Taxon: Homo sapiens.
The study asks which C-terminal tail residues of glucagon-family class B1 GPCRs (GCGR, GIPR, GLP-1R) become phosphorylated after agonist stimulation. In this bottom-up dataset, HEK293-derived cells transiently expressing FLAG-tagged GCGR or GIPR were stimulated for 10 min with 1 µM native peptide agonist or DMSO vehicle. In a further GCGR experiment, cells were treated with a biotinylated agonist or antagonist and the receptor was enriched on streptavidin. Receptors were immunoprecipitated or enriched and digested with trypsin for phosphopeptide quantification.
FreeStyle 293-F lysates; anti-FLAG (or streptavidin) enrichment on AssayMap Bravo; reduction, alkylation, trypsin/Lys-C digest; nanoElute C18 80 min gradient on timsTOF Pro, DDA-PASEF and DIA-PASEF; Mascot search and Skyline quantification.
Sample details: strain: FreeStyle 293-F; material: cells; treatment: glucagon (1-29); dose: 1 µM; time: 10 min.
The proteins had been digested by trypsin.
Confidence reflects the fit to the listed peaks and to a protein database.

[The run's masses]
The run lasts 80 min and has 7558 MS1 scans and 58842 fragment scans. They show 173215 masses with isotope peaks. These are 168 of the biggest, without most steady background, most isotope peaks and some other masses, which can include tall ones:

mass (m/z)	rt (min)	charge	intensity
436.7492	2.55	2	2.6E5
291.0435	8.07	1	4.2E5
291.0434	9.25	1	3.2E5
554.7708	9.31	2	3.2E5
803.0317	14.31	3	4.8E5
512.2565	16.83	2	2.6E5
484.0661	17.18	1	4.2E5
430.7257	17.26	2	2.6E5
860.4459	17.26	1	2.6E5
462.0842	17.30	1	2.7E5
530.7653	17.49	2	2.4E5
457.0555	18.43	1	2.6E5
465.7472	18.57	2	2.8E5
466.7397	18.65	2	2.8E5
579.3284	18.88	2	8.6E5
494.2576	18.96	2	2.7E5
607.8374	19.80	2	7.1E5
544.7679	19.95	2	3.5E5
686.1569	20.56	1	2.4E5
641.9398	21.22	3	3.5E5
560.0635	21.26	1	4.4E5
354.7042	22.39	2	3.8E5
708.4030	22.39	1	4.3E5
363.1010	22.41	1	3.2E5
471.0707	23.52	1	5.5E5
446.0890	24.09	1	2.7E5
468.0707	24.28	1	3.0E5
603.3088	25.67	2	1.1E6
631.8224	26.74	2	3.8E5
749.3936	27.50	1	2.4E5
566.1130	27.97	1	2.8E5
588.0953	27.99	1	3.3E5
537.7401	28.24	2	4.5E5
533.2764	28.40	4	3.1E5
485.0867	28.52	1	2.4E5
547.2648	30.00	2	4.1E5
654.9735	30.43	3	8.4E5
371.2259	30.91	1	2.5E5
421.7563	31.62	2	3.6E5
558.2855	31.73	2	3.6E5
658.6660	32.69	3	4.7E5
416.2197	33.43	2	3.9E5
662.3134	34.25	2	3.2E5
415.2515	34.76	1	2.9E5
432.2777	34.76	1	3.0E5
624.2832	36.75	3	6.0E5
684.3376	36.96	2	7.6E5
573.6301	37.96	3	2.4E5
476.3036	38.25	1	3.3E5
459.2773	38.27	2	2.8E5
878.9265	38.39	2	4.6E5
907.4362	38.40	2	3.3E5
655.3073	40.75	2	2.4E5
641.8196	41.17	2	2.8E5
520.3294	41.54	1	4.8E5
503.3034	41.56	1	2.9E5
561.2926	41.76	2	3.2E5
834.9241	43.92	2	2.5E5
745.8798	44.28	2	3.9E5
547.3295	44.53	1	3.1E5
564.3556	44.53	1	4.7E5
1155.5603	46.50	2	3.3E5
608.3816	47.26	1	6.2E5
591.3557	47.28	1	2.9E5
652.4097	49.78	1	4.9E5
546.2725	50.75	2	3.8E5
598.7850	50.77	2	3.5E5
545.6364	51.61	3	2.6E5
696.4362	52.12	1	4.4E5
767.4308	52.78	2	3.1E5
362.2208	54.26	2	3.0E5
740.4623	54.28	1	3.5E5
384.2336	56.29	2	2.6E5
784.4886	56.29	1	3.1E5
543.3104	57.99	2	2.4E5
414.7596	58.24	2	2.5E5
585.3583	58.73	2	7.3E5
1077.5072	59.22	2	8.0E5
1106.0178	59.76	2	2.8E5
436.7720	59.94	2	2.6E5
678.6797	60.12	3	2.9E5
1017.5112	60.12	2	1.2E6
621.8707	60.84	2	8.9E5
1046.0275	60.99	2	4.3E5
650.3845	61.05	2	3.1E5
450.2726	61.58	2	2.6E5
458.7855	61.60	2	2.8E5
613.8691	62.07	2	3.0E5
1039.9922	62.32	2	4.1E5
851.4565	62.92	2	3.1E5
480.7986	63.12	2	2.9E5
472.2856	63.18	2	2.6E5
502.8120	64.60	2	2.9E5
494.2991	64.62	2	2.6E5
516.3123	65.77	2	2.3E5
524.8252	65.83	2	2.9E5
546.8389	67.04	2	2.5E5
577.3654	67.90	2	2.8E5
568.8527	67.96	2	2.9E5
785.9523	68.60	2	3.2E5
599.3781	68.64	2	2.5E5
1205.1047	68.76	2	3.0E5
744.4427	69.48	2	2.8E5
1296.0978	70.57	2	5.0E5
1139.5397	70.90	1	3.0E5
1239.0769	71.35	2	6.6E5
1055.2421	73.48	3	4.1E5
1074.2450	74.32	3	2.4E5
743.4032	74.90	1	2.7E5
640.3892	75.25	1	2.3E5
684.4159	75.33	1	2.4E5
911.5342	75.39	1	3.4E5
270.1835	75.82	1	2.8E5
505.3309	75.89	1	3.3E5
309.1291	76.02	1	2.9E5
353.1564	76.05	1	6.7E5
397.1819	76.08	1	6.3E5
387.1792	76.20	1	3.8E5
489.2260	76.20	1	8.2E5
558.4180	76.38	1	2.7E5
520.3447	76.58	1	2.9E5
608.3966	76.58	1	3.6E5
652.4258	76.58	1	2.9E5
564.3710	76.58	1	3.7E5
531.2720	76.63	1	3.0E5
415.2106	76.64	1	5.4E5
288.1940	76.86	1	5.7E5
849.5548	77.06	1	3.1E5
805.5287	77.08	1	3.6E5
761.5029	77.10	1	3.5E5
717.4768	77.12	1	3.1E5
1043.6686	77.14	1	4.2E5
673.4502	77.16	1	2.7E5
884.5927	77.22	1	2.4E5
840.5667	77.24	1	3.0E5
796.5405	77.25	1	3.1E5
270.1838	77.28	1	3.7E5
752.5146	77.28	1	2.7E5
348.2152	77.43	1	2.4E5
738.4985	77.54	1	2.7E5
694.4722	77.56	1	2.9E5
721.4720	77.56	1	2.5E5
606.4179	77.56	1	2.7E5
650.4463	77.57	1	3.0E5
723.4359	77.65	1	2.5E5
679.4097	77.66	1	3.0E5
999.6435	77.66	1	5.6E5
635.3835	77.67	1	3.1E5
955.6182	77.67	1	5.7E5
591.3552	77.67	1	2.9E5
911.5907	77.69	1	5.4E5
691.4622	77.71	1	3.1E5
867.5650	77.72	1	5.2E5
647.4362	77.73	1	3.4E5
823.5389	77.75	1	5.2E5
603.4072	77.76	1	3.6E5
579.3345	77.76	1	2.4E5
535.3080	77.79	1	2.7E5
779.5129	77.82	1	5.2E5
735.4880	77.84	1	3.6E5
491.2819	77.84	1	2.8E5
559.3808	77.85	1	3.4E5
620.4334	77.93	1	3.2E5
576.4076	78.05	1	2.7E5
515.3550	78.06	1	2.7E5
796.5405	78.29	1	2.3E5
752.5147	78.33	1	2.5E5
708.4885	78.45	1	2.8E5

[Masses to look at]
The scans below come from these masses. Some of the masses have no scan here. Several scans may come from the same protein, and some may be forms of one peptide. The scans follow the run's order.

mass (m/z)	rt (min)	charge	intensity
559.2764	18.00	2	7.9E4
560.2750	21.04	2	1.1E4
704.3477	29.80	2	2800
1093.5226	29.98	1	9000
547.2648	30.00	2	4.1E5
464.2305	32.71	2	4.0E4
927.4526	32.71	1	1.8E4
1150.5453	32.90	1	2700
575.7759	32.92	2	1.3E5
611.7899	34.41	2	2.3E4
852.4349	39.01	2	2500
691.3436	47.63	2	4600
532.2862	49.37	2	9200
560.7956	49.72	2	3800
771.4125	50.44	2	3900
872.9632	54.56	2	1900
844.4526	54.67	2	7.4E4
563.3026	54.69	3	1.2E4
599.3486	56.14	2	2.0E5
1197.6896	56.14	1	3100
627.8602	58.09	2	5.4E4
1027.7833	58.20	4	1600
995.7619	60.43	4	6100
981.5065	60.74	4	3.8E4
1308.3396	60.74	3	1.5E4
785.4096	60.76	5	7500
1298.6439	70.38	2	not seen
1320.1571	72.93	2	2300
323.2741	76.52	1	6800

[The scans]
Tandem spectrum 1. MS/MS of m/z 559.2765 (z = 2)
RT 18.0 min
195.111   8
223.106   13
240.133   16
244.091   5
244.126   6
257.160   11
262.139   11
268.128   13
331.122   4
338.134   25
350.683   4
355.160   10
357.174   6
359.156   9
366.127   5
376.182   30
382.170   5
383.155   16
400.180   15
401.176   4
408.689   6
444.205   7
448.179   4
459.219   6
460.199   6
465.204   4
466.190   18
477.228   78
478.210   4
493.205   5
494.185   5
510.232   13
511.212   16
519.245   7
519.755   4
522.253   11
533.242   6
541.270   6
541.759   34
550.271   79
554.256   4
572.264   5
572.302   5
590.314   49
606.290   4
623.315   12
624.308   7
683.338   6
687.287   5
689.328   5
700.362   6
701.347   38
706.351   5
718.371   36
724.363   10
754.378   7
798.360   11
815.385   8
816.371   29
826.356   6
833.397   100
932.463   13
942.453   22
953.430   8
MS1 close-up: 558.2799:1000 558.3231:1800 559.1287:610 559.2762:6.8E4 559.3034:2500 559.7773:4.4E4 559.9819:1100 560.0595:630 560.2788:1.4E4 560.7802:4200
Top hit: [Carbamidomethyl]-QVDQLTNDK 0.75
Protein: Vimentin (VIM, P08670), if the peptide is right
Assignments: 244.09: int. DQ; 244.13: y2-H2O; 257.16: a2; 262.14: y2; 268.13: b2-NH3; 331.12: int. TND; 350.68: y6-H2O²⁺; 357.17: int. DQL; 359.16: y3-NH3; 376.18: y3; 382.17: b3-H2O; 383.16: b3-NH3; 400.18: b3; 408.69: y7-NH3²⁺; 444.21: int. LTND; 459.22: y4-H2O; 460.20: y4-NH3; 477.23: y4; 510.23: b4-H2O; 511.21: b4-NH3; 550.27: precursor-H2O²⁺; 572.30: y5-H2O; 590.31: y5; 623.32: b5-H2O; 700.36: y6-H2O; 701.35: y6-NH3; 718.37: y6; 724.36: b6-H2O; 815.39: y7-H2O; 816.37: y7-NH3; 833.40: y7; 932.46: y8; 953.43: b8-H2O

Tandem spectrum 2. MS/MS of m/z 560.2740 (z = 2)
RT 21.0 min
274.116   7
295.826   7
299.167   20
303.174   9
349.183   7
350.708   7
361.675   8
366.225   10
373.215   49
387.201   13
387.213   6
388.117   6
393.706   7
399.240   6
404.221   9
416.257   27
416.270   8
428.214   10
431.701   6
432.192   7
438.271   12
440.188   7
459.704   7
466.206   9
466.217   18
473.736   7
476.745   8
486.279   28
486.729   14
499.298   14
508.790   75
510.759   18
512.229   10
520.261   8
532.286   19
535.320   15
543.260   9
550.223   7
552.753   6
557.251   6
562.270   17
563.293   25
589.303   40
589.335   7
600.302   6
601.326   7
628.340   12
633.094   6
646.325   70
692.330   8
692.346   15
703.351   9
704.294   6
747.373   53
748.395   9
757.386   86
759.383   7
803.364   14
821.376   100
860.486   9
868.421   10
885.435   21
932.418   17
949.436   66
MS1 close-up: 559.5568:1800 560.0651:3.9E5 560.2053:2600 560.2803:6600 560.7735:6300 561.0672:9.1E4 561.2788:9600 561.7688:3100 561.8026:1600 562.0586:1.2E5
Top hit: [Carbamidomethyl]-LQEEM[Oxidation]LQR 0.90
Protein: Vimentin (VIM, P08670)
Assignments: 299.17: b2; 303.17: y2; 399.24: y3-NH3; 416.26: y3; 428.21: b3; 466.22: y7-H2O²⁺; 499.30: y4-CH4SO; 557.25: b4; 563.29: y4; 628.34: y5-CH4SO; 692.35: y5; 704.29: b5; 803.36: y6-H2O; 821.38: y6; 885.44: y7-CH4SO; 932.42: y7-NH3; 949.44: y7

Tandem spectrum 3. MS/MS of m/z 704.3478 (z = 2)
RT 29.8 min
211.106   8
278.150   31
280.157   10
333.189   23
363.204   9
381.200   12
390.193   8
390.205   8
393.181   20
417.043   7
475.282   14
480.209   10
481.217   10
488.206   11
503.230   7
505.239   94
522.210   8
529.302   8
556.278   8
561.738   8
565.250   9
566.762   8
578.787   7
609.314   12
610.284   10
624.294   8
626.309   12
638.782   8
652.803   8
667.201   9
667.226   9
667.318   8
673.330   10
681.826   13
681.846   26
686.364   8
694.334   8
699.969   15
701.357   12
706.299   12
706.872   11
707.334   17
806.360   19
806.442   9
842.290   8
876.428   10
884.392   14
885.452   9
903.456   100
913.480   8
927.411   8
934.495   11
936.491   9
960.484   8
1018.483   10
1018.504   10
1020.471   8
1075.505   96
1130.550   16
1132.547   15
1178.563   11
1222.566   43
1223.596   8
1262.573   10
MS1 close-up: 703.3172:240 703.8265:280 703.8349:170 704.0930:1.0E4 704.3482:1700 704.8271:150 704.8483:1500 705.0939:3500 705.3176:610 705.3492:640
Top hit: [Carbamidomethyl]-KFGDPVVQSDMK 0.75
Protein: Heat shock 70 kDa protein 1A (HSPA1A, P0DMV8), if the peptide is right
Assignments: 278.15: y2; 333.19: b2; 390.21: b3; 393.18: y3; 480.21: y4; 488.21: b4-NH3; 505.24: b4; 626.31: int. PVVQSD; 701.36: b6; 707.33: y6; 885.45: y8-H2O; 903.46: y8; 1018.48: y9; 1075.51: y10; 1130.55: b10; 1222.57: y11

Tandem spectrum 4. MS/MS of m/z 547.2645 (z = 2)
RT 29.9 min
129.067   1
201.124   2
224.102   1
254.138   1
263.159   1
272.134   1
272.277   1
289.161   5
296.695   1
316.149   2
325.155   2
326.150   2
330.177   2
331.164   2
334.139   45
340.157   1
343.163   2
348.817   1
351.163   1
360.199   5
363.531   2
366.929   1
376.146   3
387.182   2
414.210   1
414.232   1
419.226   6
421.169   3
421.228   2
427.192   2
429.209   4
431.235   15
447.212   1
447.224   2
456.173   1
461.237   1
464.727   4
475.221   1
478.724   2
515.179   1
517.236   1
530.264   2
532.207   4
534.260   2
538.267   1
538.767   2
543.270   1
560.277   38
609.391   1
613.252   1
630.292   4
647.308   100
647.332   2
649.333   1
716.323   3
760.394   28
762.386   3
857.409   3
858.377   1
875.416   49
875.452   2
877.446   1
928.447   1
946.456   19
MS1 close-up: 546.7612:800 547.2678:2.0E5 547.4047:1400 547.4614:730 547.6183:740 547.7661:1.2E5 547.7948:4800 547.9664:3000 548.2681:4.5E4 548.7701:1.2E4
Top hit: FADLSEAANR 0.99
Protein: Vimentin (VIM, P08670)
Assignments: 201.12: int. LS; 272.13: y2-NH3; 289.16: y2; 316.15: int. DLS; 334.14: b3; 360.20: y3; 414.21: y4-NH3; 419.23: a4; 429.21: b4-H2O; 431.24: y4; 447.22: b4; 464.73: y9-H2O²⁺; 534.26: b5; 560.28: y5; 647.31: y6; 716.32: b7-H2O; 760.39: y7; 857.41: y8-H2O; 875.42: y8; 928.45: y9-H2O; 946.46: y9

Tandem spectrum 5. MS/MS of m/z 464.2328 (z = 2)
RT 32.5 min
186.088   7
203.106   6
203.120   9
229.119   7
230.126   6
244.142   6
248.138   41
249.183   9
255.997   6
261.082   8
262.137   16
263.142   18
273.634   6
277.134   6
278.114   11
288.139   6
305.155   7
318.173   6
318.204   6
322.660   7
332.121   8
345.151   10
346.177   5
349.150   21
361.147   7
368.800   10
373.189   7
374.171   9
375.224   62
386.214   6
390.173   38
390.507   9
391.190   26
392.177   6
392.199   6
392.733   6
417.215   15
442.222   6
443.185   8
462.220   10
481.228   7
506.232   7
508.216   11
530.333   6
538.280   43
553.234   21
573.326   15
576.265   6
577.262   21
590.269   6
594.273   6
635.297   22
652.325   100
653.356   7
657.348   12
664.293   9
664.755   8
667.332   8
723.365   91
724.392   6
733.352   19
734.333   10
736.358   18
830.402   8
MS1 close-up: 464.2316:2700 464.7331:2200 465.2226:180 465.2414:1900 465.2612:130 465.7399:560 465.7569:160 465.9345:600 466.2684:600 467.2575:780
Top hit: [Carbamidomethyl]-FANYIDK 0.90
Protein: Vimentin (VIM, P08670)
Assignments: 248.14: a2; 262.14: y2; 349.15: int. ANY; 375.22: y3; 390.17: b3; 391.19: int. NYI; 392.18: int. YID; 538.28: y4; 553.23: b4; 635.30: y5-NH3; 652.33: y5; 723.37: y6

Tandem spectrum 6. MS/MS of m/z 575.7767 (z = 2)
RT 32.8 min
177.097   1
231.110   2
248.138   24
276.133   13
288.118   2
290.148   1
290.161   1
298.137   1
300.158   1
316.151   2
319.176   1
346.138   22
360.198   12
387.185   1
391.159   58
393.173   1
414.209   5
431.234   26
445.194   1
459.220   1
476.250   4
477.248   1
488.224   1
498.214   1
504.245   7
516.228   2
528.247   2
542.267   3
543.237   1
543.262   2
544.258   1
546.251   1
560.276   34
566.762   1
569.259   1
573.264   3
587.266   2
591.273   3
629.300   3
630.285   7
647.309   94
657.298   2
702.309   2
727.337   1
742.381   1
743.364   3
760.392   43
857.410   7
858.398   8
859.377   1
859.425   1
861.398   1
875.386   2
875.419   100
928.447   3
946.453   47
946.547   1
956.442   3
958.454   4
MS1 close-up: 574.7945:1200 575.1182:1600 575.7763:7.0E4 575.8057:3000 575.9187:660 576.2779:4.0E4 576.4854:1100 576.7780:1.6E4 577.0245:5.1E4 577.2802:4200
Relative to scan 4, this peptide measures about 57.02 Da heavier. The peaks in common include that scan's y3, y4, y5, y6, y7, y8 and y9. Moved by the same mass: scan 4's b3 to 391.16, b4 to 504.25, b5 to 591.27.
Top hit: [Carbamidomethyl]-FADLSEAANR 0.90
Protein: Vimentin (VIM, P08670)
Assignments: 248.14: a2; 276.13: b2; 288.12: int. SEA; 298.14: int. DLS-H2O; 316.15: int. DLS; 360.20: y3; 387.19: int. ADLS; 391.16: b3; 414.21: y4-NH3; 431.23: y4; 445.19: int. DLSE; 476.25: a4; 504.25: b4; 542.27: y5-H2O; 560.28: y5; 573.26: b5-H2O; 591.27: b5; 629.30: y6-H2O; 630.29: y6-NH3; 647.31: y6; 702.31: b6-H2O; 742.38: y7-H2O; 743.36: y7-NH3; 760.39: y7; 857.41: y8-H2O; 858.40: y8-NH3; 875.42: y8; 928.45: y9-H2O; 946.45: y9

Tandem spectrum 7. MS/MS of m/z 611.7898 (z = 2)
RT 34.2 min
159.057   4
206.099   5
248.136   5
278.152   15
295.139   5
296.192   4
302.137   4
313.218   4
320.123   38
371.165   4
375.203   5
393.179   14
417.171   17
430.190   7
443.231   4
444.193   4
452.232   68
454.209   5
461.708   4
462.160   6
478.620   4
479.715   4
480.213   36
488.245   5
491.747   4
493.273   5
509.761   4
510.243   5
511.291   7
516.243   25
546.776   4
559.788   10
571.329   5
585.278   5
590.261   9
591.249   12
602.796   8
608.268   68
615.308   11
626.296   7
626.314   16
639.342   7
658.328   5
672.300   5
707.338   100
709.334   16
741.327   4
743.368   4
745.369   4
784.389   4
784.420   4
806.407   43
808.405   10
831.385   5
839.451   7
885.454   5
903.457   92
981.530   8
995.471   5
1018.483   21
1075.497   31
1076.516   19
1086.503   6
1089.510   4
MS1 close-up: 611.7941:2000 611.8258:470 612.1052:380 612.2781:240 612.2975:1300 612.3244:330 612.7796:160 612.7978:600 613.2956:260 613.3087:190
Top hit: FGDPVVQSDMK 0.99
Protein: Heat shock 70 kDa protein 1A (HSPA1A, P0DMV8)
Assignments: 278.15: y2; 320.12: b3; 393.18: y3; 417.17: b4; 430.19: int. VQSD; 443.23: y8-H2O²⁺; 452.23: y8²⁺; 462.16: int. QSDM; 480.21: y4; 488.25: a5; 516.24: b5; 590.26: y5-H2O; 608.27: y5; 615.31: b6; 626.31: int. PVVQSD; 707.34: y6; 743.37: b7; 806.41: y7; 885.45: y8-H2O; 903.46: y8; 1018.48: y9; 1075.50: y10

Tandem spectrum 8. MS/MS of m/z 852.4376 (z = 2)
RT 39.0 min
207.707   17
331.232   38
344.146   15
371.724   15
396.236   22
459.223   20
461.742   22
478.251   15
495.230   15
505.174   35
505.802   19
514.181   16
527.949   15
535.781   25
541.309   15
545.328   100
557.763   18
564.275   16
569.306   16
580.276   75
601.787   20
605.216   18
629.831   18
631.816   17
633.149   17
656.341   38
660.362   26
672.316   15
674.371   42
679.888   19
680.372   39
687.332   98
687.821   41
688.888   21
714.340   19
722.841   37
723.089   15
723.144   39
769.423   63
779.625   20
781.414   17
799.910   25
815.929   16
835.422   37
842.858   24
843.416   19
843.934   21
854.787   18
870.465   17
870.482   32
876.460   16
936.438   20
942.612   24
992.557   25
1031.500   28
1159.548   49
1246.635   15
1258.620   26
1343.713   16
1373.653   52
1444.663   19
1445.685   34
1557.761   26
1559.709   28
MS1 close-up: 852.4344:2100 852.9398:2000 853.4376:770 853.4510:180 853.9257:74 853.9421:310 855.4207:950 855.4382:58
Top hit: none found

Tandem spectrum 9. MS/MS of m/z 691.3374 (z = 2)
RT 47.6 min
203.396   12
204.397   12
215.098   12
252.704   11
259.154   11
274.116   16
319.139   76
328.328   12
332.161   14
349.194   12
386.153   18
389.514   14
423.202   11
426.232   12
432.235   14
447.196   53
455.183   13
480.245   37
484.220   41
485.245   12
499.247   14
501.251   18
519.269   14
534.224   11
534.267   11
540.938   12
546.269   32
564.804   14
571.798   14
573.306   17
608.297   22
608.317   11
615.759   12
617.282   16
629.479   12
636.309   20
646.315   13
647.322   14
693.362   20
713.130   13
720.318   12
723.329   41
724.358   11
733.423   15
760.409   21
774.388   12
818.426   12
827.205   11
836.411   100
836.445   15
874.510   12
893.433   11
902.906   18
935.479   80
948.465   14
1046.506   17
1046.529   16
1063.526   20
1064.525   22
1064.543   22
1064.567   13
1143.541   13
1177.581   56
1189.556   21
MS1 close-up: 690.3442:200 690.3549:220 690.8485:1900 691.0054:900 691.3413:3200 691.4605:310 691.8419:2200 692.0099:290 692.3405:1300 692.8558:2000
Top hit: [Carbamidomethyl]-FNQVLDQFGEK 0.90
Protein: 26S proteasome non-ATPase regulatory subunit 3 (PSMD3, O43242)
Assignments: 319.14: b2; 447.20: b3; 480.25: y4; 546.27: b4; 608.30: y5; 723.33: y6; 836.41: y7; 935.48: y8; 1046.51: y9-NH3; 1063.53: y9; 1064.53: y9 isotope; 1177.58: y10

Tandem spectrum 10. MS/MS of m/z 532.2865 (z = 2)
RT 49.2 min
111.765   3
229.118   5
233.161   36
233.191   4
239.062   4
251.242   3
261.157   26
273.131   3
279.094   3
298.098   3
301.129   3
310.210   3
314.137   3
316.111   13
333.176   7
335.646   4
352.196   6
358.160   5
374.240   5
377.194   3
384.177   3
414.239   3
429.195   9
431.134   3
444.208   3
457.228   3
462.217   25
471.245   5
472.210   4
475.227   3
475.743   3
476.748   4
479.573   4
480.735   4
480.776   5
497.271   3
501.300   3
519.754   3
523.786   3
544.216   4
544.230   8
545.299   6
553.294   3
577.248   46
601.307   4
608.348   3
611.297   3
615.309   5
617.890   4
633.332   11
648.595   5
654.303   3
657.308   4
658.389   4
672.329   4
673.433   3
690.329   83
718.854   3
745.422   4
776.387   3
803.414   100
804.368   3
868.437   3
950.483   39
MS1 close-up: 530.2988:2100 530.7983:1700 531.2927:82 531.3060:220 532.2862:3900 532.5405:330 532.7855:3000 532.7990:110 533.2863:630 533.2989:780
Top hit: LFILDEADK 0.99
Protein: Probable ATP-dependent RNA helicase DDX20 (DDX20, Q9UHI6)
Assignments: 229.12: int. LD; 233.16: a2; 261.16: b2; 316.11: int. DEA; 333.18: y3; 358.16: int. LDE; 374.24: b3; 429.20: int. LDEA; 444.21: y4-H2O; 462.22: y4; 471.25: int. ILDE; 475.74: y8²⁺; 577.25: y5; 672.33: y6-H2O; 690.33: y6; 803.41: y7; 950.48: y8

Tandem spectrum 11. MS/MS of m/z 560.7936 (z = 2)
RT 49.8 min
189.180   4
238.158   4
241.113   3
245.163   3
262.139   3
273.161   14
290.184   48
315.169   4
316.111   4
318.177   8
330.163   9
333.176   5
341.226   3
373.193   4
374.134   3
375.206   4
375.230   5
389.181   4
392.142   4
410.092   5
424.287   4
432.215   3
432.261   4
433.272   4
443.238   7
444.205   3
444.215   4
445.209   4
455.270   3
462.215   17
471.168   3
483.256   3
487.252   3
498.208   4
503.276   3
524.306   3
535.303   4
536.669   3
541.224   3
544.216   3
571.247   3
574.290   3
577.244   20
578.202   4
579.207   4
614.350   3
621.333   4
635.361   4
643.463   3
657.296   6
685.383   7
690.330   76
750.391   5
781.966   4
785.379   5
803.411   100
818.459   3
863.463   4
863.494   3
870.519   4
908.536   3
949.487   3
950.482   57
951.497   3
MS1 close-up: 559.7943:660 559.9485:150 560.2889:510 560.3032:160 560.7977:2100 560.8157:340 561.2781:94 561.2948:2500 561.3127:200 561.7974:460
Compared with scan 10, this peptide measures about 57.01 Da heavier. Recurring here: scan 10's y3, y4, y5, y6, y7 and y8. Shifted by that mass: scan 10's b2 to 318.18.
Top hit: [Carbamidomethyl]-LFILDEADK 0.85
Protein: Probable ATP-dependent RNA helicase DDX20 (DDX20, Q9UHI6)
Assignments: 262.14: y2; 290.18: a2; 315.17: y3-H2O; 316.11: int. DEA; 318.18: b2; 333.18: y3; 444.21: y4-H2O; 462.22: y4; 577.24: y5; 690.33: y6; 803.41: y7; 950.48: y8

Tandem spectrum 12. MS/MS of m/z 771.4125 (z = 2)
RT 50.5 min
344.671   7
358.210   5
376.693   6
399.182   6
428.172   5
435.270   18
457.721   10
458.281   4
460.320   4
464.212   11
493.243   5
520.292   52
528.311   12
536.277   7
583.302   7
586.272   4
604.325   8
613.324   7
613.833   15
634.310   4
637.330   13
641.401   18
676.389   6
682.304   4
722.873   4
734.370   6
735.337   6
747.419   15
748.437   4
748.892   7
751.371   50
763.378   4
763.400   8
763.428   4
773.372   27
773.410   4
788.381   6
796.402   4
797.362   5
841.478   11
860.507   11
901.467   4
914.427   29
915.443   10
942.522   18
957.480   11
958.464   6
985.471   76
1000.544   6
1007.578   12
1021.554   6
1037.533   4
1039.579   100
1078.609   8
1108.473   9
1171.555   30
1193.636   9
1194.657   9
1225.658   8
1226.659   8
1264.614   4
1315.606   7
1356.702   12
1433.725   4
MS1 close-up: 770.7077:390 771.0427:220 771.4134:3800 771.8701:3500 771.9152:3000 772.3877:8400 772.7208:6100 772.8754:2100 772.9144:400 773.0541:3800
Top hit: ITSADGHIESSALLK 0.30; or EHIRQNLESFIR 0.10
The fragments do not clearly separate these candidates.
Protein: Oxidation resistance protein 1 (OXR1, Q8N573), if the peptide is right
Assignments (first sequence): 682.30: b7; 747.42: y7; 860.51: y8; 1264.61: b13-H2O
Probably co-isolated: ARFEELC[Carbamidomethyl]SDLFR [z=2] - 435.27: y3; 637.33: y5; 797.36: y6; 1108.47: b9; 1315.61: y10

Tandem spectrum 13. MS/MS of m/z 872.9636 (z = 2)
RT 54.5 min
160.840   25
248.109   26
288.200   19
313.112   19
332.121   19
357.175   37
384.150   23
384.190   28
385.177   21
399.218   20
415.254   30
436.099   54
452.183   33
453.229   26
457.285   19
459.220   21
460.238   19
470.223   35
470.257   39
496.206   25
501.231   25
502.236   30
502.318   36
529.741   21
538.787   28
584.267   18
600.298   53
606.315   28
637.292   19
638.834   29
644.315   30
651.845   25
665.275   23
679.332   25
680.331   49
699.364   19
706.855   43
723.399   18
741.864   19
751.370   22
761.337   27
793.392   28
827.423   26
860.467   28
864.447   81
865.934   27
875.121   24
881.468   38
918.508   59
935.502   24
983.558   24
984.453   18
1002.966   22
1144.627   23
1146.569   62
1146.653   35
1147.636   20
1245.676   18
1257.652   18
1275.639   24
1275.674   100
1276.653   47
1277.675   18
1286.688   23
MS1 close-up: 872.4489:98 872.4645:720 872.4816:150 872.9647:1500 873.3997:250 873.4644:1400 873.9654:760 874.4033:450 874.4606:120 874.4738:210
Top hit: IINEPTAAAIAYGLD[Carbamidomethyl]R 0.35
Protein: Heat shock 70 kDa protein 1A (HSPA1A, P0DMV8) (or a close relative), if the peptide is right
Assignments: 357.18: int. INE; 453.23: b4-NH3; 470.26: b4; 680.33: y5; 751.37: y6; 793.39: b8-NH3; 864.45: y7; 881.47: b9; 935.50: y8; 1257.65: y12-H2O; 1275.67: y12

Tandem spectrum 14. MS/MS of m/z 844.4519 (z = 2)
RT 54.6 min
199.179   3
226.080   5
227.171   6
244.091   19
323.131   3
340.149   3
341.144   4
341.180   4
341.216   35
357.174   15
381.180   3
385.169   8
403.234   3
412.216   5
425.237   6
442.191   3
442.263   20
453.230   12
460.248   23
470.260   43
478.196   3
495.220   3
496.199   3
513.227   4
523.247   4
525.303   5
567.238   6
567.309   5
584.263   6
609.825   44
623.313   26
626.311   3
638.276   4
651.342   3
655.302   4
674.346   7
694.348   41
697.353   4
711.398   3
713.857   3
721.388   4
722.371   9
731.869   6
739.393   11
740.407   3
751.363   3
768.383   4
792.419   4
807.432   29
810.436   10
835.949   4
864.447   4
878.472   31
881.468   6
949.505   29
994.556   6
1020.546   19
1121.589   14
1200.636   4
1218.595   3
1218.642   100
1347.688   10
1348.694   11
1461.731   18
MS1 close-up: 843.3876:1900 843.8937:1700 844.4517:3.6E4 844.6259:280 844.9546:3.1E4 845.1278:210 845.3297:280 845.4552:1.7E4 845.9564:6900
Top hit: IINEPTAAAIAYGLDR 0.99
Protein: Heat shock 70 kDa protein 1A (HSPA1A, P0DMV8) (or a close relative)
Assignments: 199.18: a2; 226.08: int. NE-H2O; 227.17: b2; 244.09: int. NE; 323.13: int. NEP-H2O; 341.14: int. NEP; 341.18: int. PTAA; 341.22: b3; 357.17: int. INE; 403.23: y3; 412.22: int. PTAAA; 442.19: int. NEPT; 442.26: a4; 453.23: b4-NH3; 460.25: y4; 470.26: b4; 525.30: int. PTAAAI; 567.31: b5; 609.83: y12²⁺; 623.31: y5; 651.34: b6-NH3; 674.35: y13²⁺; 694.35: y6; 711.40: a7; 721.39: b7-H2O; 722.37: b7-NH3; 739.39: b7; 792.42: b8-H2O; 807.43: y7; 810.44: b8; 835.95: precursor-NH3²⁺; 864.45: b9-NH3; 878.47: y8; 881.47: b9; 949.51: y9; 994.56: b10; 1020.55: y10; 1121.59: y11; 1200.64: y12-H2O; 1218.64: y12; 1347.69: y13; 1348.69: y13 isotope; 1461.73: y14

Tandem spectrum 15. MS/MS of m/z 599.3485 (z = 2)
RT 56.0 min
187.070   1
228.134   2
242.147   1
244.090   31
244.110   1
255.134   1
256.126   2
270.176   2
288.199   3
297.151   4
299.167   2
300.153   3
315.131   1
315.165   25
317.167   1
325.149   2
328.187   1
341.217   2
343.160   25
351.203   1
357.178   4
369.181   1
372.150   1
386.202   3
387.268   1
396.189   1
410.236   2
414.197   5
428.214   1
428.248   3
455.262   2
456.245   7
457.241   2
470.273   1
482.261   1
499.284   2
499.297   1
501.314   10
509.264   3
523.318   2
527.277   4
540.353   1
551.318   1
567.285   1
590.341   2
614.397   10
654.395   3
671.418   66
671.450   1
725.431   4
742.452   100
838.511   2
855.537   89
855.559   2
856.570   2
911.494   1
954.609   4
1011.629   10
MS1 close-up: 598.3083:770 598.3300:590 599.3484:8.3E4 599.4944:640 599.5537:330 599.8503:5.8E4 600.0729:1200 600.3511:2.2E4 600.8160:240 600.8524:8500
Top hit: DAGVIAGLNVLR 0.99
Protein: Heat shock 70 kDa protein 1A (HSPA1A, P0DMV8) (or a close relative)
Assignments: 187.07: b2; 228.13: int. LN; 242.15: int. IAG; 244.09: b3; 288.20: y2; 315.17: a4; 325.15: b4-H2O; 341.22: int. AGVI; 343.16: b4; 387.27: y3; 428.25: a5; 456.25: b5; 499.28: a6; 501.31: y4; 509.26: b6-H2O; 527.28: b6; 590.34: precursor-H2O²⁺; 614.40: y5; 654.40: y6-NH3; 671.42: y6; 725.43: y7-NH3; 742.45: y7; 838.51: y8-NH3; 855.54: y8; 954.61: y9; 1011.63: y10

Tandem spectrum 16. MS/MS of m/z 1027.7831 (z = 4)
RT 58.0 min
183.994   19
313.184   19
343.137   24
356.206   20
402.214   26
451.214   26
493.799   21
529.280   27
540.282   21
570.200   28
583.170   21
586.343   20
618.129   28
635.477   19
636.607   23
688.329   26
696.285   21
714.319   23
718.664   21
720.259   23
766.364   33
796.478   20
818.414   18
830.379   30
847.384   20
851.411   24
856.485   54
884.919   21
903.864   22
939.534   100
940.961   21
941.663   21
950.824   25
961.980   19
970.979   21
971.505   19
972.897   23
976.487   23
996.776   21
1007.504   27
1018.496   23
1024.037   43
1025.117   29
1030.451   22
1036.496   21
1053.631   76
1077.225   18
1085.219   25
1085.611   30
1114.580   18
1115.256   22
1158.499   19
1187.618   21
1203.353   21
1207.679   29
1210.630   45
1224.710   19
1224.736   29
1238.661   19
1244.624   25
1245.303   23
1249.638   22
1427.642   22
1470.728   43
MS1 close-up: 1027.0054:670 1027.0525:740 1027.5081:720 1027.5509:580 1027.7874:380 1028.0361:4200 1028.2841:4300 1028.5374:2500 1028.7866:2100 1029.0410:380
Top hit: no peptide assigned

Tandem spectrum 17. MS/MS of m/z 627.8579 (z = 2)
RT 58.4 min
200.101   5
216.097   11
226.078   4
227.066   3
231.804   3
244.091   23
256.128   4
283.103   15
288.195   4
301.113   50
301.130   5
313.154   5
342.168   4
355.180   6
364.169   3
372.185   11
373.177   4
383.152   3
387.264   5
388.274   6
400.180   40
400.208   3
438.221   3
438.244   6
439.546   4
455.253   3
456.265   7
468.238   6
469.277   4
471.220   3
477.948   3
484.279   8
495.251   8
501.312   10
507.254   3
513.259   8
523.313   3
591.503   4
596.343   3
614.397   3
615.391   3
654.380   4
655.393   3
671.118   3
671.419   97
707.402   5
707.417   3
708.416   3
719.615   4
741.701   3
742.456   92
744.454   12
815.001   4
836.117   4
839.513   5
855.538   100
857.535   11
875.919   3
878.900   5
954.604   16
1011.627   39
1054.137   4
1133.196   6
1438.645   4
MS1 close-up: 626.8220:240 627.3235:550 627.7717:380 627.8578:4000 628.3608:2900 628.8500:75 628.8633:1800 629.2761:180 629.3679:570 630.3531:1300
Relative to scan 15, the neutral mass is about 57.02 Da heavier. The peaks in common include scan 15's y4, y5, y6, y7, y8, y9 and y10. Moved by the same mass: that scan's b2 to 244.09, b3 to 301.11, b4 to 400.18, b5 to 513.26.
Top hit: [Carbamidomethyl]-DAGVIAGLNVLR 0.60; or D[Carbamidomethyl]AGVIAGLNVLR 0.05
Localization is not certain.
Protein: Heat shock 70 kDa protein 1A (HSPA1A, P0DMV8) (or a close relative), if the peptide is right
Assignments (first sequence): 216.10: a2; 226.08: b2-H2O; 244.09: b2; 283.10: b3-H2O; 301.11: b3; 372.19: a4; 400.18: b4; 484.28: y4-NH3; 495.25: b5-H2O; 501.31: y4; 513.26: b5; 614.40: y5; 671.42: y6; 742.46: y7; 855.54: y8; 954.60: y9; 1011.63: y10

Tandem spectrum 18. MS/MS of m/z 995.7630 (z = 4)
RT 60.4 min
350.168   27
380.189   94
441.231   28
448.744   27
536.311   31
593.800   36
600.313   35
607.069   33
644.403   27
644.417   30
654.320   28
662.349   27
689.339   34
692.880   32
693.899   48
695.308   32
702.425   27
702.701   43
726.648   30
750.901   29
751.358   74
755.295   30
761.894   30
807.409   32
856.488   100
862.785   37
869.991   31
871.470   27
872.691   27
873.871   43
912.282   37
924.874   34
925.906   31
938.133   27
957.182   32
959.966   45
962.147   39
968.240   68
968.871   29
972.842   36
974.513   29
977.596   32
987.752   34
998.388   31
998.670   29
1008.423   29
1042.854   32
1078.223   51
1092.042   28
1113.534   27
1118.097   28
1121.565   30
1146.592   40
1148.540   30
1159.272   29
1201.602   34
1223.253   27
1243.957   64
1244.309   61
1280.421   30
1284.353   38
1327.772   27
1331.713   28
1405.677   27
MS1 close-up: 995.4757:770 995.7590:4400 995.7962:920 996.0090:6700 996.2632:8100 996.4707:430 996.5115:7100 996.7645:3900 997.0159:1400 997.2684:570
Top hit: LHEEEIQELQAQIQEQH[Carbamidomethyl]VQIDVDVSKPDLTAALR 0.10; or [Carbamidomethyl]-LHEEEIQELQAQIQEQHVQIDVDVSKPDLTAALR 0.10; or LHEEEIQE[Carbamidomethyl]LQAQIQEQHVQIDVDVSKPDLTAALR 0.05; or LHEEEIQELQAQIQEQHVQID[Carbamidomethyl]VDVSKPDLTAALR 0.05
Localization is not certain.
Protein: Vimentin (VIM, P08670), if the peptide is right
Assignments (first sequence): 380.19: b3; 536.31: y10²⁺; 644.40: y6; 692.88: y13²⁺; 751.36: b6; 856.49: y8; 1121.57: b9; 1201.60: y21-NH3²⁺; 1243.96: y32³⁺; 1405.68: b23²⁺

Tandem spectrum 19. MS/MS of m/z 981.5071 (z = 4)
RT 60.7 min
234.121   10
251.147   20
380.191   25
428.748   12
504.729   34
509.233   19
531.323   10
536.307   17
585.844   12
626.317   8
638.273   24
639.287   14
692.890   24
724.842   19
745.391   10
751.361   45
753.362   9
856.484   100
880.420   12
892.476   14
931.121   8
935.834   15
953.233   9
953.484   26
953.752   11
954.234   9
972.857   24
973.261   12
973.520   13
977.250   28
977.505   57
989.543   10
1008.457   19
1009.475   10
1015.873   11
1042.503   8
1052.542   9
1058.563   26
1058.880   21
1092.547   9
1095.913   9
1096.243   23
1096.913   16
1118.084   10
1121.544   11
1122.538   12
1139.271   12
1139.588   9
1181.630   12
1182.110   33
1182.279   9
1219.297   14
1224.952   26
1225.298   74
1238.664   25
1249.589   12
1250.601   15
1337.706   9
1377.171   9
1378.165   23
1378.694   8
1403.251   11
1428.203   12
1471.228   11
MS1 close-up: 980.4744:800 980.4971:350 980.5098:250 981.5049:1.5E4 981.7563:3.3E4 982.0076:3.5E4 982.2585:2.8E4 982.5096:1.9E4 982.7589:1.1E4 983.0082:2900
Top hit: LHEEEIQELQAQIQEQHVQIDVDVSKPDLTAALR 0.99
Protein: Vimentin (VIM, P08670)
Assignments: 251.15: b2; 380.19: b3; 428.75: y8²⁺; 504.73: b8²⁺; 509.23: b4; 531.32: y5; 536.31: y10²⁺; 585.84: y11²⁺; 638.27: b5; 692.89: y13²⁺; 724.84: b12²⁺; 745.39: y20³⁺; 751.36: b6; 856.48: y8; 953.23: y33⁴⁺; 953.48: y33⁴⁺ isotope; 977.25: precursor-NH3⁴⁺; 977.51: precursor-NH3⁴⁺ isotope; 1008.46: b8; 1042.50: b17²⁺; 1095.91: y29³⁺; 1096.24: y29³⁺ isotope; 1121.54: b9; 1122.54: b9 isotope; 1181.63: y21²⁺; 1224.95: y32³⁺; 1249.59: b10; 1250.60: b10 isotope; 1337.71: y24²⁺; 1377.17: b23²⁺

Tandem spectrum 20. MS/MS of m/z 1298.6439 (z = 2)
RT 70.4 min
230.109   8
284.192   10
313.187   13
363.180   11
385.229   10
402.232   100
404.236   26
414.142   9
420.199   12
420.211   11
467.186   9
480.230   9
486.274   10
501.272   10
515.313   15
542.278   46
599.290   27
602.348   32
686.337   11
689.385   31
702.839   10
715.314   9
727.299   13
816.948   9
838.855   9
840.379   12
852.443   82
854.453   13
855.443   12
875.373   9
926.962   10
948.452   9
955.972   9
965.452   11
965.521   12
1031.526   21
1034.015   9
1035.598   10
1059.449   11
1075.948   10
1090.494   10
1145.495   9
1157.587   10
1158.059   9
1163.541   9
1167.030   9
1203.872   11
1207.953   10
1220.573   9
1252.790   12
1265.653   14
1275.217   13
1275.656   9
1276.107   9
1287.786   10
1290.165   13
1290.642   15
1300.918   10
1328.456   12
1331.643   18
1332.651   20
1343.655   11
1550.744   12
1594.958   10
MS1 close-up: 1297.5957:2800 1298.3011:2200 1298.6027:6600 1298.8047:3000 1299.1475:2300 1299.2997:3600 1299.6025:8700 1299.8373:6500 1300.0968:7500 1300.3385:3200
Top hit: [Carbamidomethyl]-LLEEGSFQEQINWIYSSLPASK 0.75
Protein: Probable ATP-dependent RNA helicase DDX20 (DDX20, Q9UHI6), if the peptide is right
Assignments: 284.19: b2; 402.23: y4; 515.31: y5; 542.28: b4; 599.29: b5; 602.35: y6; 686.34: b6; 689.39: y7; 852.44: y8; 955.97: y16²⁺; 965.52: y9; 1090.49: b9; 1265.65: y11; 1331.64: b11; 1332.65: b11 isotope

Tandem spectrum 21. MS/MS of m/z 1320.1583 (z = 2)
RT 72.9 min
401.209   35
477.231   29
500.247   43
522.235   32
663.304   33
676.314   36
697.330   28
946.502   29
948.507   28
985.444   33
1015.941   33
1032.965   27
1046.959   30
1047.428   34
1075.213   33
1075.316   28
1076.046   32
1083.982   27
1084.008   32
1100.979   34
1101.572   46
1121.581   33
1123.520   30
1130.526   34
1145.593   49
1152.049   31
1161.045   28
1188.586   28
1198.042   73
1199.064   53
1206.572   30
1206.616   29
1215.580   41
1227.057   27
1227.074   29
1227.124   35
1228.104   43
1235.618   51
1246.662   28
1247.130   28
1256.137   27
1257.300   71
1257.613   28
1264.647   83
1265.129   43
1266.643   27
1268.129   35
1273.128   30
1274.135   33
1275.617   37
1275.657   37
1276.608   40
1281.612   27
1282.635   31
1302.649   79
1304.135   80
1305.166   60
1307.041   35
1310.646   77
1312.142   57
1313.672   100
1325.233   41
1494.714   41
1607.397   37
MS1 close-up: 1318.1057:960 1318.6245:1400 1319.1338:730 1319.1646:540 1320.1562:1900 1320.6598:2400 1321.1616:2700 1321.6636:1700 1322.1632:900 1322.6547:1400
Top hit: WEAYLGLLQAEYTEGDALDALGLK 0.60; or GEIIAKQGGGGGGGSVPGIERM[Oxidation]GPGIDR picked at isotope +1 0.05
The fragments do not clearly separate these candidates.
Protein: DNA-directed RNA polymerases I, II, and III subunit RPABC5 (POLR2L, P62875), if the peptide is right
Assignments (first sequence): 663.30: b5; 946.50: b8; 1101.57: y11; 1145.59: b10; 1227.12: y23²⁺; 1257.61: b11-NH3; 1494.71: y14

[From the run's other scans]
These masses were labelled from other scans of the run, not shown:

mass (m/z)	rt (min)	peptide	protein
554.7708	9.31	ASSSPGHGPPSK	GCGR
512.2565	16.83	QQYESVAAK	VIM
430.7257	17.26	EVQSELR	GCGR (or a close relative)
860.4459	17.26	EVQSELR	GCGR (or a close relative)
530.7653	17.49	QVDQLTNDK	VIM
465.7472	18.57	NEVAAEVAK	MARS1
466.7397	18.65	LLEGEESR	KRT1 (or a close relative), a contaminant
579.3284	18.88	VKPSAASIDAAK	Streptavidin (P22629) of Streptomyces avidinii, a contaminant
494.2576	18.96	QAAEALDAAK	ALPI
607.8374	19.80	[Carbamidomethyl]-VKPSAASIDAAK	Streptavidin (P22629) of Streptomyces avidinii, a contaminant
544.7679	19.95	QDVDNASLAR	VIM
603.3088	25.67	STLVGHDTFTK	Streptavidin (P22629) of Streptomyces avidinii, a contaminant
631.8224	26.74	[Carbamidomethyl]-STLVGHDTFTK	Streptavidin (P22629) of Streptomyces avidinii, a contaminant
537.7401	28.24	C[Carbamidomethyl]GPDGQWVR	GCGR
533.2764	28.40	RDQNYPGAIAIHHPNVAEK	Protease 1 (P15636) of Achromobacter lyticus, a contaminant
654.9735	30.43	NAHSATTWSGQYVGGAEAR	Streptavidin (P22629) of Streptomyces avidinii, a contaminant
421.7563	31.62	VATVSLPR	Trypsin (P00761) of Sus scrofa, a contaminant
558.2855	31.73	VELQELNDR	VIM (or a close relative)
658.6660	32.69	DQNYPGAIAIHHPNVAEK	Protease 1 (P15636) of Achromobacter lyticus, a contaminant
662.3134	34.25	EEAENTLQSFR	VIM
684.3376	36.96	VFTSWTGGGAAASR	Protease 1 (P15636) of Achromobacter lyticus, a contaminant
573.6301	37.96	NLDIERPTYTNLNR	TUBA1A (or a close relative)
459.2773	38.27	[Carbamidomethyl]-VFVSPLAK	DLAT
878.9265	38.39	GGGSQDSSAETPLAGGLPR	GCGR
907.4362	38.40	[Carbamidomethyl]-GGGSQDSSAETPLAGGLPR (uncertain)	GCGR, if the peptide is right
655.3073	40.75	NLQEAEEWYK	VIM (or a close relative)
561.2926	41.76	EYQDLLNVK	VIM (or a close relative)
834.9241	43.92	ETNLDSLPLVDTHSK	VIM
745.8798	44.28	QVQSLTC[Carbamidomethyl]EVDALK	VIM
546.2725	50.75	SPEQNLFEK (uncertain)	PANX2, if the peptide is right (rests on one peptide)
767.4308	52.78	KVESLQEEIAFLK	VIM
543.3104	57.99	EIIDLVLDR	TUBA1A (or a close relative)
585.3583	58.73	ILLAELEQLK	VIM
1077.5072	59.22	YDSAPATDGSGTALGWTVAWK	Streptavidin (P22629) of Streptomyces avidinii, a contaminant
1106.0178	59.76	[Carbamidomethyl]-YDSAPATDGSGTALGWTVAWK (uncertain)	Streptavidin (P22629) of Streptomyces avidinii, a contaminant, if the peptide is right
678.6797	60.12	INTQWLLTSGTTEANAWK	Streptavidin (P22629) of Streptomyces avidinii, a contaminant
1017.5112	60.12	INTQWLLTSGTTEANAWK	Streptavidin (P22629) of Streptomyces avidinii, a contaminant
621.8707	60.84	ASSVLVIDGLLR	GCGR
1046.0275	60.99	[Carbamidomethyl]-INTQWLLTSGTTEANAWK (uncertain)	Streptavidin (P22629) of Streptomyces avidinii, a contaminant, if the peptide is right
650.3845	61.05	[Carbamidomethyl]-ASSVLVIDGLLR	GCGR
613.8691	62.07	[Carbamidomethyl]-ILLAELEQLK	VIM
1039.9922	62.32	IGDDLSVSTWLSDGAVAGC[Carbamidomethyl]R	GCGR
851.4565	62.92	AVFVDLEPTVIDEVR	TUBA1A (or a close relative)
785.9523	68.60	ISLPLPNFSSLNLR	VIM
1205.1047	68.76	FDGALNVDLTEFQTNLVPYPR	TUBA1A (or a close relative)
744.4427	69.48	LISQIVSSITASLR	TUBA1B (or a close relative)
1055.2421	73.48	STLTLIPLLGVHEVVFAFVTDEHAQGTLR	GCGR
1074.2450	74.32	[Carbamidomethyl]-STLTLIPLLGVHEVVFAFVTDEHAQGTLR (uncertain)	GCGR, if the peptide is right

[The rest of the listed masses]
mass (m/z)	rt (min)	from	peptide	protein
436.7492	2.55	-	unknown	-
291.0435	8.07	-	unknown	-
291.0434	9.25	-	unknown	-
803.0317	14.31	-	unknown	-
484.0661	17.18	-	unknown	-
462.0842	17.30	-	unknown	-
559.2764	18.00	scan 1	[Carbamidomethyl]-QVDQLTNDK (uncertain)	VIM, if the peptide is right
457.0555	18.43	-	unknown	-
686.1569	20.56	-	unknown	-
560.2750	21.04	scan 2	[Carbamidomethyl]-LQEEM[Oxidation]LQR	VIM
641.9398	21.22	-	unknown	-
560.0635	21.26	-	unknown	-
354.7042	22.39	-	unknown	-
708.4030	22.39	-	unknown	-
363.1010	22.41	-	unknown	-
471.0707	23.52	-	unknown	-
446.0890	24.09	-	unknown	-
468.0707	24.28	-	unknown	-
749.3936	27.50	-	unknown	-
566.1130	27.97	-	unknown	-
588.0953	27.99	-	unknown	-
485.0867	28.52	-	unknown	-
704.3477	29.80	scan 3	[Carbamidomethyl]-KFGDPVVQSDMK (uncertain)	HSPA1A, if the peptide is right
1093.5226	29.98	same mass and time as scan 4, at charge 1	FADLSEAANR	VIM
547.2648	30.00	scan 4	FADLSEAANR	VIM
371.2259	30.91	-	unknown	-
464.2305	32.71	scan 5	[Carbamidomethyl]-FANYIDK	VIM
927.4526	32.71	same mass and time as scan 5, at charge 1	[Carbamidomethyl]-FANYIDK	VIM
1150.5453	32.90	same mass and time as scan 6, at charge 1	[Carbamidomethyl]-FADLSEAANR	VIM
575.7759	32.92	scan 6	[Carbamidomethyl]-FADLSEAANR	VIM
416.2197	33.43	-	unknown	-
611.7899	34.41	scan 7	FGDPVVQSDMK	HSPA1A
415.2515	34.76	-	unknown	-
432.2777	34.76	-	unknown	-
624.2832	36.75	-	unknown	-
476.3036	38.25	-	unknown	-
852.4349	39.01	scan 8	unknown	-
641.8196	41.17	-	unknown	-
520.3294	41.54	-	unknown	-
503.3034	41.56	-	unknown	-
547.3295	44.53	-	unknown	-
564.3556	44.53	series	likely an ethoxylated polymer, in a series 44.026 Da apart in neutral mass	-
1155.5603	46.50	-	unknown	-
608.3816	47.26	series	likely an ethoxylated polymer, in a series 44.026 Da apart in neutral mass	-
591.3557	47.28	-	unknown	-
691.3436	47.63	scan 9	[Carbamidomethyl]-FNQVLDQFGEK	PSMD3
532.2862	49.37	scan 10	LFILDEADK	DDX20
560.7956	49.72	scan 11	[Carbamidomethyl]-LFILDEADK	DDX20
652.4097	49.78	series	likely an ethoxylated polymer, in a series 44.026 Da apart in neutral mass	-
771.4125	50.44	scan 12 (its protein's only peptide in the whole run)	ITSADGHIESSALLK (only a guess)	OXR1, if the peptide is right (rests on one peptide)
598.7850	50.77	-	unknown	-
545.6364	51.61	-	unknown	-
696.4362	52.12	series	likely an ethoxylated polymer, in a series 44.026 Da apart in neutral mass	-
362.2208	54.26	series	likely an ethoxylated polymer, in a series 44.026 Da apart in neutral mass	-
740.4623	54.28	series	likely an ethoxylated polymer, in a series 44.026 Da apart in neutral mass	-
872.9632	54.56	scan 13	IINEPTAAAIAYGLD[Carbamidomethyl]R (only a guess)	HSPA1A (or a close relative), if the peptide is right
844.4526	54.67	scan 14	IINEPTAAAIAYGLDR	HSPA1A (or a close relative)
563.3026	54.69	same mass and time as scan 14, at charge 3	IINEPTAAAIAYGLDR	HSPA1A (or a close relative)
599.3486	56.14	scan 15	DAGVIAGLNVLR	HSPA1A (or a close relative)
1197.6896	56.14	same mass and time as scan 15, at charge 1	DAGVIAGLNVLR	HSPA1A (or a close relative)
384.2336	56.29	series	likely an ethoxylated polymer, in a series 44.026 Da apart in neutral mass	-
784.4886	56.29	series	likely an ethoxylated polymer, in a series 44.026 Da apart in neutral mass	-
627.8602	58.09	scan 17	[Carbamidomethyl]-DAGVIAGLNVLR (uncertain)	HSPA1A (or a close relative), if the peptide is right
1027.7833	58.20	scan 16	unknown	-
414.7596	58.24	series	likely an ethoxylated polymer, in a series 44.026 Da apart in neutral mass	-
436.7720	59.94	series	likely an ethoxylated polymer, in a series 44.026 Da apart in neutral mass	-
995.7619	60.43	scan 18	LHEEEIQELQAQIQEQH[Carbamidomethyl]VQIDVDVSKPDLTAALR (only a guess)	VIM, if the peptide is right
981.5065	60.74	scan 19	LHEEEIQELQAQIQEQHVQIDVDVSKPDLTAALR	VIM
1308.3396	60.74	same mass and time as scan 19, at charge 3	LHEEEIQELQAQIQEQHVQIDVDVSKPDLTAALR	VIM
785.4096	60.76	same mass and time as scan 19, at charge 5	LHEEEIQELQAQIQEQHVQIDVDVSKPDLTAALR	VIM
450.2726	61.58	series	likely an ethoxylated polymer, in a series 44.026 Da apart in neutral mass	-
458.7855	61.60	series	likely an ethoxylated polymer, in a series 44.026 Da apart in neutral mass	-
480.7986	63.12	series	likely an ethoxylated polymer, in a series 44.026 Da apart in neutral mass	-
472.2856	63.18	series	likely an ethoxylated polymer, in a series 44.026 Da apart in neutral mass	-
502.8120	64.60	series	likely an ethoxylated polymer, in a series 44.026 Da apart in neutral mass	-
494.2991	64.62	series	likely an ethoxylated polymer, in a series 44.026 Da apart in neutral mass	-
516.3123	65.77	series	likely an ethoxylated polymer, in a series 44.026 Da apart in neutral mass	-
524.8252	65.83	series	likely an ethoxylated polymer, in a series 44.026 Da apart in neutral mass	-
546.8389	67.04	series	likely an ethoxylated polymer, in a series 44.026 Da apart in neutral mass	-
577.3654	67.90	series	likely an ethoxylated polymer, in a series 44.026 Da apart in neutral mass	-
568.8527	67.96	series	likely an ethoxylated polymer, in a series 44.026 Da apart in neutral mass	-
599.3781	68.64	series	likely an ethoxylated polymer, in a series 44.026 Da apart in neutral mass	-
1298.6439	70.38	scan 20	[Carbamidomethyl]-LLEEGSFQEQINWIYSSLPASK (uncertain)	DDX20, if the peptide is right
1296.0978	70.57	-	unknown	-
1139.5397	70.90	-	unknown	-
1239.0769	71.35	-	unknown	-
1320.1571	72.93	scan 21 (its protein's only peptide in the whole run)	WEAYLGLLQAEYTEGDALDALGLK (uncertain)	POLR2L, if the peptide is right (rests on one peptide)
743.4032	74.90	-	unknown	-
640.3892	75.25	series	likely an ethoxylated polymer, in a series 44.026 Da apart in neutral mass	-
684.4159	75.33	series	likely an ethoxylated polymer, in a series 44.026 Da apart in neutral mass	-
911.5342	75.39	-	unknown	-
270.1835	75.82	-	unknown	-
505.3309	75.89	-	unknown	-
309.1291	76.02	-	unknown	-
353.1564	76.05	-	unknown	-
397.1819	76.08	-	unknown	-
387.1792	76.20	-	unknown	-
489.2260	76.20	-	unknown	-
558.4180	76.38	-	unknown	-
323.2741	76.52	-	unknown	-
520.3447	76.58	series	likely an ethoxylated polymer, in a series 44.026 Da apart in neutral mass	-
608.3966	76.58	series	likely an ethoxylated polymer, in a series 44.026 Da apart in neutral mass	-
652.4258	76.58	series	likely an ethoxylated polymer, in a series 44.026 Da apart in neutral mass	-
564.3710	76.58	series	likely an ethoxylated polymer, in a series 44.026 Da apart in neutral mass	-
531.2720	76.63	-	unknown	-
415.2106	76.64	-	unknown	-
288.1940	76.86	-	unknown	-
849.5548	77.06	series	likely an ethoxylated polymer, in a series 44.026 Da apart in neutral mass	-
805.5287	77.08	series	likely an ethoxylated polymer, in a series 44.026 Da apart in neutral mass	-
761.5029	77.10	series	likely an ethoxylated polymer, in a series 44.026 Da apart in neutral mass	-
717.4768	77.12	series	likely an ethoxylated polymer, in a series 44.026 Da apart in neutral mass	-
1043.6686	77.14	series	likely an ethoxylated polymer, in a series 44.026 Da apart in neutral mass	-
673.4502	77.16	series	likely an ethoxylated polymer, in a series 44.026 Da apart in neutral mass	-
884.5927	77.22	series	likely an ethoxylated polymer, in a series 44.026 Da apart in neutral mass	-
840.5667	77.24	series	likely an ethoxylated polymer, in a series 44.026 Da apart in neutral mass	-
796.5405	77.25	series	likely an ethoxylated polymer, in a series 44.026 Da apart in neutral mass	-
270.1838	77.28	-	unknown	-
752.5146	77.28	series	likely an ethoxylated polymer, in a series 44.026 Da apart in neutral mass	-
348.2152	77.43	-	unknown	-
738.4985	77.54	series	likely an ethoxylated polymer, in a series 44.026 Da apart in neutral mass	-
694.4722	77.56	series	likely an ethoxylated polymer, in a series 44.026 Da apart in neutral mass	-
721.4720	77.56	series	likely an ethoxylated polymer, in a series 44.026 Da apart in neutral mass	-
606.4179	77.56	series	likely an ethoxylated polymer, in a series 44.026 Da apart in neutral mass	-
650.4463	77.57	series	likely an ethoxylated polymer, in a series 44.026 Da apart in neutral mass	-
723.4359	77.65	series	likely an ethoxylated polymer, in a series 44.026 Da apart in neutral mass	-
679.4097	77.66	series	likely an ethoxylated polymer, in a series 44.026 Da apart in neutral mass	-
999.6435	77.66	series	likely an ethoxylated polymer, in a series 44.026 Da apart in neutral mass	-
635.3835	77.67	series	likely an ethoxylated polymer, in a series 44.026 Da apart in neutral mass	-
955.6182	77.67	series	likely an ethoxylated polymer, in a series 44.026 Da apart in neutral mass	-
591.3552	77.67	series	likely an ethoxylated polymer, in a series 44.026 Da apart in neutral mass	-
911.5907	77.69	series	likely an ethoxylated polymer, in a series 44.026 Da apart in neutral mass	-
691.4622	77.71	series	likely an ethoxylated polymer, in a series 44.026 Da apart in neutral mass	-
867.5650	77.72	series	likely an ethoxylated polymer, in a series 44.026 Da apart in neutral mass	-
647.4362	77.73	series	likely an ethoxylated polymer, in a series 44.026 Da apart in neutral mass	-
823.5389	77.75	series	likely an ethoxylated polymer, in a series 44.026 Da apart in neutral mass	-
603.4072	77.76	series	likely an ethoxylated polymer, in a series 44.026 Da apart in neutral mass	-
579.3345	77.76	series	likely an ethoxylated polymer, in a series 44.026 Da apart in neutral mass	-
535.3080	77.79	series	likely an ethoxylated polymer, in a series 44.026 Da apart in neutral mass	-
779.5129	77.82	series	likely an ethoxylated polymer, in a series 44.026 Da apart in neutral mass	-
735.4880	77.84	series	likely an ethoxylated polymer, in a series 44.026 Da apart in neutral mass	-
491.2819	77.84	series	likely an ethoxylated polymer, in a series 44.026 Da apart in neutral mass	-
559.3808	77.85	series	likely an ethoxylated polymer, in a series 44.026 Da apart in neutral mass	-
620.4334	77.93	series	likely an ethoxylated polymer, in a series 44.026 Da apart in neutral mass	-
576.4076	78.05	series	likely an ethoxylated polymer, in a series 44.026 Da apart in neutral mass	-
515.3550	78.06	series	likely an ethoxylated polymer, in a series 44.026 Da apart in neutral mass	-
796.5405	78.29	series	likely an ethoxylated polymer, in a series 44.026 Da apart in neutral mass	-
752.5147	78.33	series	likely an ethoxylated polymer, in a series 44.026 Da apart in neutral mass	-
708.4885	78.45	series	likely an ethoxylated polymer, in a series 44.026 Da apart in neutral mass	-

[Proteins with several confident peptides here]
- Scans 2, 4, 5, 6 and 19: 4 peptides of Vimentin (VIM, P08670). These scans cover residues 114-120, 189-196, 237-270 and 295-304 of its 466 residues. Scans 1 and 18 may belong here too.
- Scans 7, 14 and 15: 3 peptides of Heat shock 70 kDa protein 1A (HSPA1A, P0DMV8). These scans cover residues 78-88 and 160-187 of its 641 residues. 2 of the peptides could also come from a close relative. Scans 3, 13 and 17 may belong here too.